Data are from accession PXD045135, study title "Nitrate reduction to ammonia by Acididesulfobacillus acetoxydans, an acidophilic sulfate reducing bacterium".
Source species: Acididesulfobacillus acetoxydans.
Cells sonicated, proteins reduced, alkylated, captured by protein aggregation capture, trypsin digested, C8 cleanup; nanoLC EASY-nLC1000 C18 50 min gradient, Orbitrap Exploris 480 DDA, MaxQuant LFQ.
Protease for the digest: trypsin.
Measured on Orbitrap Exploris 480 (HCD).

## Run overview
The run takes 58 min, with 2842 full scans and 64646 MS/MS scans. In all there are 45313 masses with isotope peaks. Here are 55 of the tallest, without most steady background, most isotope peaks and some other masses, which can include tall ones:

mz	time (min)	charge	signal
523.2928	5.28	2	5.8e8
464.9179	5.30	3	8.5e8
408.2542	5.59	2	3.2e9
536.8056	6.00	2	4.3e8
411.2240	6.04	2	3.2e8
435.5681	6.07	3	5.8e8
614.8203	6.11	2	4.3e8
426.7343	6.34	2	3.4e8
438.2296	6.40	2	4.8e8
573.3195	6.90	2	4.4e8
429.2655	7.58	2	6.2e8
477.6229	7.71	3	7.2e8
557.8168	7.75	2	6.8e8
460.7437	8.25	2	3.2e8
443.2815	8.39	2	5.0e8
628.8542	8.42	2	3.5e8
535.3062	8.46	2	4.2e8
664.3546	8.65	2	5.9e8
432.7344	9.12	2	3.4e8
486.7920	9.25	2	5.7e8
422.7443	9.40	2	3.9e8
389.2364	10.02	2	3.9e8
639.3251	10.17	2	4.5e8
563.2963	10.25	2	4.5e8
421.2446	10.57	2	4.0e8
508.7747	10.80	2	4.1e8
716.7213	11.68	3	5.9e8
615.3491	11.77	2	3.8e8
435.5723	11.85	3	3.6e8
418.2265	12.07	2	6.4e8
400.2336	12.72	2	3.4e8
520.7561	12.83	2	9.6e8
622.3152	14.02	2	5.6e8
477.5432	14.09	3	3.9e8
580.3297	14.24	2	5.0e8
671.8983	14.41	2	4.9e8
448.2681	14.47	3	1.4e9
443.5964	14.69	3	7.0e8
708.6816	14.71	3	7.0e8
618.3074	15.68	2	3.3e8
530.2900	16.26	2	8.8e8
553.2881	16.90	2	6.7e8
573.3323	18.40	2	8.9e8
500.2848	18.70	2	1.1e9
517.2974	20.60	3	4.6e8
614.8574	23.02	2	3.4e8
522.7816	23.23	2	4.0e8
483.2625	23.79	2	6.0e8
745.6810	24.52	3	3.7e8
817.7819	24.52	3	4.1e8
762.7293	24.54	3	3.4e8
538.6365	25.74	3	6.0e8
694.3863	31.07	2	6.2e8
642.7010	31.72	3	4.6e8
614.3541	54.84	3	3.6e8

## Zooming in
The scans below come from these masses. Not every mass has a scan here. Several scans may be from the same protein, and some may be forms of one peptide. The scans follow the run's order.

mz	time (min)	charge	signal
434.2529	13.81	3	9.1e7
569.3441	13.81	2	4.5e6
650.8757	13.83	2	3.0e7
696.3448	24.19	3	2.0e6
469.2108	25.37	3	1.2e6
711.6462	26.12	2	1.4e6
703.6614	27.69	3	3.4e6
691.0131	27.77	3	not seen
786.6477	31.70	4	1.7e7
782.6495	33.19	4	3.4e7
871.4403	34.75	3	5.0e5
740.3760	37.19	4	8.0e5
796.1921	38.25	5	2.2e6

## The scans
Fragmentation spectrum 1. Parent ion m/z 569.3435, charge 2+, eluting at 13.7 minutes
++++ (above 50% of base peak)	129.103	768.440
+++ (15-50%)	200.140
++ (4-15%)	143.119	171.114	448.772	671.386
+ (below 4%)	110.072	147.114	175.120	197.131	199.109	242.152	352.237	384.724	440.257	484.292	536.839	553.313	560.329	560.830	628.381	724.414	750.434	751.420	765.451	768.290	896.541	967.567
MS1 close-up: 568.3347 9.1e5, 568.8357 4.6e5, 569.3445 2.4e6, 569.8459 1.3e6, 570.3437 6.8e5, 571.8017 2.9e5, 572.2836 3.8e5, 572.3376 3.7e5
Labelled peaks: 175.12 [y1], 671.39 [y6], 768.44 [y7], 384.72 [y7²⁺], 896.54 [y8], 448.77 [y8²⁺], 967.57 [y9], 484.29 [y9²⁺], 171.11 [b2], 242.15 [b3], 553.31 [y5-NH3], 750.43 [y7-H2O], 751.42 [y7-NH3], 440.26 [y8-NH3²⁺], 352.24 [b4-H2O], 143.12 [a2], 560.83 [p-NH3²⁺], 199.11 [int(PT)], 200.14 [int(AK)]
What it could be:
- GLAKPTPANLR	0.99
Source protein: Adenylyl-sulfate reductase (DEACI_0465, A0A8S0XAH9)

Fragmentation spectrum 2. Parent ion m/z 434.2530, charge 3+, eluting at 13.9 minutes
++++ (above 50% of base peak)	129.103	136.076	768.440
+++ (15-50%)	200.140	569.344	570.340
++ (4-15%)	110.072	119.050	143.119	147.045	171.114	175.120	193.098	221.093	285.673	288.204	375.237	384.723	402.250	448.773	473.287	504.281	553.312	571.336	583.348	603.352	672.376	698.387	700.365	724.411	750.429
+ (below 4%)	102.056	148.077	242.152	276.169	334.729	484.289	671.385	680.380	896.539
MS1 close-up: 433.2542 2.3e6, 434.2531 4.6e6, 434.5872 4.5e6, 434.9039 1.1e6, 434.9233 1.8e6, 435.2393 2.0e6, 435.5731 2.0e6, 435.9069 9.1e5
Against scan 1, this peptide measures about 163.06 Da heavier. The two peak together, so the shorter may have broken off the longer in the ion source. Shared peaks include that scan's y1, y6, y7, y7²⁺, y8, y8²⁺ and y9²⁺.
Labelled peaks: 175.12 [y1], 288.20 [y2], 402.25 [y3], 473.29 [y4], 570.34 [y5], 285.67 [y5²⁺], 671.39 [y6], 768.44 [y7], 384.72 [y7²⁺], 896.54 [y8], 448.77 [y8²⁺], 484.29 [y9²⁺], 569.34 [y11²⁺], 221.09 [b2], 553.31 [y5-NH3], 750.43 [y7-H2O], 193.10 [a2], 143.12 [int(GL-CO)], 171.11 [int(GL)], 200.14 [int(AK)], 242.15 [int(GLA)], 136.08 [Y immonium]
What it could be:
- YGLAKPTPANLR	0.99
Source protein: Adenylyl-sulfate reductase (DEACI_0465, A0A8S0XAH9)
Probably co-isolated: VRDLSEVEVTR (3+), giving 276.17 [y2], 375.24 [y3], 504.28 [y4], 603.35 [y5], 700.37 [b6]

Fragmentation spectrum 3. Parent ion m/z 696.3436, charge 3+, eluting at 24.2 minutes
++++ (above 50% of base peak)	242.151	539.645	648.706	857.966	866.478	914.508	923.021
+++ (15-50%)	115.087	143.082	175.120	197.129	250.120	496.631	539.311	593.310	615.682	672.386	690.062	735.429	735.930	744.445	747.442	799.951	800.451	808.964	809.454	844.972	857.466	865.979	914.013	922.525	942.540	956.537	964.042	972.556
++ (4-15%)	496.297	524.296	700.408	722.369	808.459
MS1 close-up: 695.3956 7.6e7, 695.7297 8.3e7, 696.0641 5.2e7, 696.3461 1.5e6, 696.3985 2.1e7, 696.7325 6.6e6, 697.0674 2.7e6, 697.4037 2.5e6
Labelled peaks: 175.12 [y1], 722.37 [y6], 250.12 [a2]
What it could be:
- NYQTM(ox)LDLNAGKGPVYMR	0.60
Source protein: Adenylyl-sulfate reductase (DEACI_0465, A0A8S0XAH9), if the peptide is right

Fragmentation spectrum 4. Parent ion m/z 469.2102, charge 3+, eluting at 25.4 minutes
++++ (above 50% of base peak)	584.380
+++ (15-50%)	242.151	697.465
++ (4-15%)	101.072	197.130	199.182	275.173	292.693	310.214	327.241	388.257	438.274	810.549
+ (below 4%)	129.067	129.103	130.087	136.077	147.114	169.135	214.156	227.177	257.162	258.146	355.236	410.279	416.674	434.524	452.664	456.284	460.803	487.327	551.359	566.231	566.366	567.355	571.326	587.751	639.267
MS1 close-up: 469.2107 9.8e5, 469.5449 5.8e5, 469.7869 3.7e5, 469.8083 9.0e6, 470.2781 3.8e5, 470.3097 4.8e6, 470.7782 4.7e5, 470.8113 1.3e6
Labelled peaks: 147.11 [y1], 275.17 [y3], 129.10 [y1-H2O], 130.09 [y1-NH3], 257.16 [y3-H2O], 258.15 [y3-NH3], 101.07 [Q immonium], 136.08 [Y immonium]
What it could be:
- NYQTMLDLNAGK with a calcium ion in place of two protons (+37.947 Da) (unlocalised)	0.35
Source protein: Adenylyl-sulfate reductase (DEACI_0465, A0A8S0XAH9), if the peptide is right

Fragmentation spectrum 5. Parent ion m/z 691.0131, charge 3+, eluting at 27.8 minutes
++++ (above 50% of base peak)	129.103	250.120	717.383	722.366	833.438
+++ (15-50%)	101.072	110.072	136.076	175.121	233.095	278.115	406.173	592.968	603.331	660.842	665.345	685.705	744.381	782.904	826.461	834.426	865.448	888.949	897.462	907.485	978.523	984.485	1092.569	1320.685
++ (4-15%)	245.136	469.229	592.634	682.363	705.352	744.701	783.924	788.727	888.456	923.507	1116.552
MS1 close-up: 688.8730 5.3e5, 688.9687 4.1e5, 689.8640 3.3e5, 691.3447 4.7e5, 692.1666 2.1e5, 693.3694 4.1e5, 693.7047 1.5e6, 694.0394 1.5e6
Labelled peaks: 175.12 [y1], 469.23 [y3], 665.35 [y5], 722.37 [y6], 907.49 [y8], 978.52 [y9], 1092.57 [y10], 603.33 [y11²⁺], 1320.69 [y12], 660.84 [y12²⁺], 717.38 [y13²⁺], 782.90 [y14²⁺], 833.44 [y15²⁺], 897.46 [y16²⁺], 278.12 [b2], 406.17 [b3], 705.35 [y6-NH3], 888.46 [y16-H2O²⁺], 888.95 [y16-NH3²⁺], 250.12 [a2], 233.10 [int(TM)], 101.07 [Q immonium], 136.08 [Y immonium]
What it could be:
- NYQTMLDLNAGKGPVYMR	0.99
Source protein: Adenylyl-sulfate reductase (DEACI_0465, A0A8S0XAH9)

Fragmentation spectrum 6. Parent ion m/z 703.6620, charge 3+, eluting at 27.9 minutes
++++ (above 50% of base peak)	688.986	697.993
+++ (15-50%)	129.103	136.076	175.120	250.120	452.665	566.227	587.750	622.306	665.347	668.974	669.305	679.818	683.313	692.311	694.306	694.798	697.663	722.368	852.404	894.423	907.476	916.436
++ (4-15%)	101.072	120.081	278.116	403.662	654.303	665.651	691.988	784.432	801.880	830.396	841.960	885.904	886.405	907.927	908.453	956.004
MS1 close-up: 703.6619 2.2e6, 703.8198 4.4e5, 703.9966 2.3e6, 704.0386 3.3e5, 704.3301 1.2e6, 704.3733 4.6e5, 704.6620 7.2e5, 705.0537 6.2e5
Labelled peaks: 175.12 [y1], 665.35 [y5], 722.37 [y6], 907.48 [y8], 679.82 [y12²⁺], 801.88 [y14²⁺], 852.40 [y15²⁺], 916.44 [y16²⁺], 665.65 [y17³⁺], 278.12 [b2], 694.31 [b12²⁺], 907.93 [y16-NH3²⁺], 250.12 [a2], 697.66 [p-H2O³⁺], 697.99 [p-NH3³⁺], 101.07 [Q immonium], 136.08 [Y immonium]
What it could be:
- NYQTMLDLNAGKGPVYMR and a potassium ion in place of a proton (+37.956 Da), position not fixed by the fragments	0.40
Source protein: Adenylyl-sulfate reductase (DEACI_0465, A0A8S0XAH9), if the peptide is right

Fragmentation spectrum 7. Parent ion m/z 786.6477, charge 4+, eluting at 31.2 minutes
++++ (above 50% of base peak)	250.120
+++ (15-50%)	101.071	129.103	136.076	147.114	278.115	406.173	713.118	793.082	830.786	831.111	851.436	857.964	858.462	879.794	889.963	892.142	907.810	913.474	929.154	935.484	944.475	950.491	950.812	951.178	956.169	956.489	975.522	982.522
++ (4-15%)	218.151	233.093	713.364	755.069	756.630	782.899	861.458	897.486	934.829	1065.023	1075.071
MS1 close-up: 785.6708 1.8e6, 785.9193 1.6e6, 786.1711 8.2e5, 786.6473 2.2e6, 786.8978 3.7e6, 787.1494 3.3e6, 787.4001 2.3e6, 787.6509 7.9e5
Labelled peaks: 147.11 [y1], 218.15 [y2], 861.46 [y15²⁺], 889.96 [y16²⁺], 982.52 [y18²⁺], 1075.07 [y20²⁺], 793.08 [y22³⁺], 830.79 [y23³⁺], 879.79 [y24³⁺], 913.47 [y25³⁺], 956.17 [y26³⁺], 278.12 [b2], 406.17 [b3], 129.10 [y1-H2O], 857.96 [y16-CH4SO²⁺], 250.12 [a2], 101.07 [Q immonium], 136.08 [Y immonium], 858.46 [y16-CH4SO²⁺ iso1]
What it could be:
- NYQTM(ox)LDLNAGKGPVYM(ox)RTEEAIANLAK	0.90
Source protein: Adenylyl-sulfate reductase (DEACI_0465, A0A8S0XAH9)

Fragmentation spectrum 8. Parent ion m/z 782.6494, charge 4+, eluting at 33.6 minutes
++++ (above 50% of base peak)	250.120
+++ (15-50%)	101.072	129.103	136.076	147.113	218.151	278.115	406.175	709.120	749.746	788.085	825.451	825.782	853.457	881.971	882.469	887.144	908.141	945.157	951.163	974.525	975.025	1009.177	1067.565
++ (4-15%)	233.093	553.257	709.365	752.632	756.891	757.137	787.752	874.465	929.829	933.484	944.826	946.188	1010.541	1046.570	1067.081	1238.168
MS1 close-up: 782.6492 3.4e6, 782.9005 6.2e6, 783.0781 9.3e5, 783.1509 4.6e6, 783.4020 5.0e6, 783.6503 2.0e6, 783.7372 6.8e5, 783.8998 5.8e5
Against scan 7, this peptide measures about 15.99 Da lighter. The peaks in common include that scan's b2, b3, y1 and y2. Shifted by that mass, divided by the ion's charge: scan 7's y15²⁺ to 853.46, y16²⁺ to 881.97, y18²⁺ to 974.53, y20²⁺ to 1067.08, y22³⁺ to 787.75.
Labelled peaks: 147.11 [y1], 218.15 [y2], 853.46 [y15²⁺], 881.97 [y16²⁺], 974.53 [y18²⁺], 1067.08 [y20²⁺], 787.75 [y22³⁺], 825.45 [y23³⁺], 874.47 [y24³⁺], 908.14 [y25³⁺], 278.12 [b2], 406.18 [b3], 129.10 [y1-H2O], 250.12 [a2], 101.07 [Q immonium], 136.08 [Y immonium], 788.09 [y22³⁺ iso1], 825.78 [y23³⁺ iso1], 882.47 [y16²⁺ iso1], 975.03 [y18²⁺ iso1]
What it could be:
- NYQTM(ox)LDLNAGKGPVYMRTEEAIANLAK	0.90
Source protein: Adenylyl-sulfate reductase (DEACI_0465, A0A8S0XAH9)

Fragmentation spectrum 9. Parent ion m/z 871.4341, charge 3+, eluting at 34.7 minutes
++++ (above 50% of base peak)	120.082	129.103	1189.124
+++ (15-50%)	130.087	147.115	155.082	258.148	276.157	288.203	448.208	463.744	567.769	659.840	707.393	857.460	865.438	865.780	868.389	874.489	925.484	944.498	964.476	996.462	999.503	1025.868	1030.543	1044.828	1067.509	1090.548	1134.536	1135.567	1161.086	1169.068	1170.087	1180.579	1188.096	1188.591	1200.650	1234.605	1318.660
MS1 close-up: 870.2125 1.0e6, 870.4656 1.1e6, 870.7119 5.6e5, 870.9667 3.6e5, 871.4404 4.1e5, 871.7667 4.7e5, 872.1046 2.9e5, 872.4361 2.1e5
Labelled peaks: 147.12 [y1], 276.16 [y2], 448.21 [y4], 868.39 [y7], 996.46 [y8], 1067.51 [y9], 1180.58 [y10], 155.08 [b2], 1134.54 [b10], 567.77 [b10²⁺], 1318.66 [b12], 659.84 [b12²⁺], 1169.07 [b21²⁺], 129.10 [y1-H2O], 130.09 [y1-NH3], 258.15 [y2-H2O], 865.44 [p-H2O³⁺], 865.78 [p-H2O³⁺ iso1]
What it could be:
- GPVYMRTEEAIANLAKQYEGDEK	0.90
Source protein: Adenylyl-sulfate reductase (DEACI_0465, A0A8S0XAH9)

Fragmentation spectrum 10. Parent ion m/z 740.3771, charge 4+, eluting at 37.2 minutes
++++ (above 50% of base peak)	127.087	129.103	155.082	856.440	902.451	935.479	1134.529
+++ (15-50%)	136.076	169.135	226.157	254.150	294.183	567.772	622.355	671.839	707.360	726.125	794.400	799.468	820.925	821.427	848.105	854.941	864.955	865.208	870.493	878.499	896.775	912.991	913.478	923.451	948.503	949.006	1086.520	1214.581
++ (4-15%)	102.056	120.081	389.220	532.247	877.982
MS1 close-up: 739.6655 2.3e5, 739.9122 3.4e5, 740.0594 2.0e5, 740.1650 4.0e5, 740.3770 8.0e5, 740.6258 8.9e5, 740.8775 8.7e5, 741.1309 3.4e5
Compared with scan 9, this peptide measures about 346.20 Da heavier. Shared peaks include that scan's b2, b10 and b10²⁺. Moved by the same mass: that scan's y2 to 622.36 (y5 here), y4 to 794.40 (y7 here), y7 to 1214.58 (y10 here).
Labelled peaks: 294.18 [y2], 622.36 [y5], 794.40 [y7], 923.45 [y8], 1086.52 [y9], 1214.58 [y10], 671.84 [y11²⁺], 707.36 [y12²⁺], 820.93 [y14²⁺], 856.44 [y15²⁺], 912.99 [y16²⁺], 948.50 [y17²⁺], 848.11 [y22³⁺], 902.45 [y23³⁺], 935.48 [y24³⁺], 726.13 [y25⁴⁺], 155.08 [b2], 254.15 [b3], 532.25 [b9²⁺], 1134.53 [b10], 567.77 [b10²⁺], 129.10 [y1-H2O], 127.09 [a2], 226.16 [a3], 102.06 [E immonium], 120.08 [F immonium], 136.08 [Y immonium], 821.43 [y14²⁺ iso1], 949.01 [y17²⁺ iso1]
What it could be:
- GPVYMRTEEAIANLAKQYEGDEKAFK	0.99
Source protein: Adenylyl-sulfate reductase (DEACI_0465, A0A8S0XAH9)

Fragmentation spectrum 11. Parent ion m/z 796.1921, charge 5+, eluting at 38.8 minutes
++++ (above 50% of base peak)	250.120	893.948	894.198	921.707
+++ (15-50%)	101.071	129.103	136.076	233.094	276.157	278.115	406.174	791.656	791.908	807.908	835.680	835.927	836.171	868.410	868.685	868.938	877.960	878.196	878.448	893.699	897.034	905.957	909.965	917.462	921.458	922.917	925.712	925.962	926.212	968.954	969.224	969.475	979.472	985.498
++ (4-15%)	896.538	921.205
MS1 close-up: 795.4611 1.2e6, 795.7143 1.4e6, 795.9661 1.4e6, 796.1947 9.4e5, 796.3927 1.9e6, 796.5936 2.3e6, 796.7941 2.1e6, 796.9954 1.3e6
Labelled peaks: 276.16 [y2], 278.12 [b2], 406.17 [b3], 979.47 [b8], 129.10 [y1-H2O], 250.12 [a2], 101.07 [Q immonium], 136.08 [Y immonium]
What it could be:
- NYQTMLDLNAGKGPVYM(ox)RTEEAIANLAKQYEGDEK	0.30
- NYQTM(ox)LDLNAGKGPVYMRTEEAIANLAKQYEGDEK	0.30
Same sequence; the site is what is uncertain.
Source protein: Adenylyl-sulfate reductase (DEACI_0465, A0A8S0XAH9), if the peptide is right

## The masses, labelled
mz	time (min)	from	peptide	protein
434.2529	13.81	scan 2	YGLAKPTPANLR	Adenylyl-sulfate reductase (A0A8S0XAH9)
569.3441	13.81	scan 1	GLAKPTPANLR	Adenylyl-sulfate reductase (A0A8S0XAH9)
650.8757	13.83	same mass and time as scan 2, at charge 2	YGLAKPTPANLR	Adenylyl-sulfate reductase (A0A8S0XAH9)
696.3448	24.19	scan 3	NYQTM(ox)LDLNAGKGPVYMR (uncertain)	Adenylyl-sulfate reductase (A0A8S0XAH9), if the peptide is right
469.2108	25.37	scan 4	NYQTMLDLNAGK and a calcium ion in place of two protons (+37.947 Da), position not fixed by the fragments (only a guess)	Adenylyl-sulfate reductase (A0A8S0XAH9), if the peptide is right
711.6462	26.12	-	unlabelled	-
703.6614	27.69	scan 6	NYQTMLDLNAGKGPVYMR, carrying a potassium ion in place of a proton (+37.956 Da) at an undetermined site (only a guess)	Adenylyl-sulfate reductase (A0A8S0XAH9), if the peptide is right
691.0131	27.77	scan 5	NYQTMLDLNAGKGPVYMR	Adenylyl-sulfate reductase (A0A8S0XAH9)
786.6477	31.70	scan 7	NYQTM(ox)LDLNAGKGPVYM(ox)RTEEAIANLAK	Adenylyl-sulfate reductase (A0A8S0XAH9)
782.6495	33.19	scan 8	NYQTM(ox)LDLNAGKGPVYMRTEEAIANLAK	Adenylyl-sulfate reductase (A0A8S0XAH9)
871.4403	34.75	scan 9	GPVYMRTEEAIANLAKQYEGDEK	Adenylyl-sulfate reductase (A0A8S0XAH9)
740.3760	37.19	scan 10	GPVYMRTEEAIANLAKQYEGDEKAFK	Adenylyl-sulfate reductase (A0A8S0XAH9)
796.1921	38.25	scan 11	NYQTMLDLNAGKGPVYM(ox)RTEEAIANLAKQYEGDEK (only a guess)	Adenylyl-sulfate reductase (A0A8S0XAH9), if the peptide is right

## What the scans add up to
- Scans 1, 2, 5, 7, 8, 9 and 10: 6 peptides of Adenylyl-sulfate reductase (DEACI_0465, A0A8S0XAH9). These scans cover residues 289-338 of its 629 residues. Scans 3, 4, 6 and 11 may belong here too.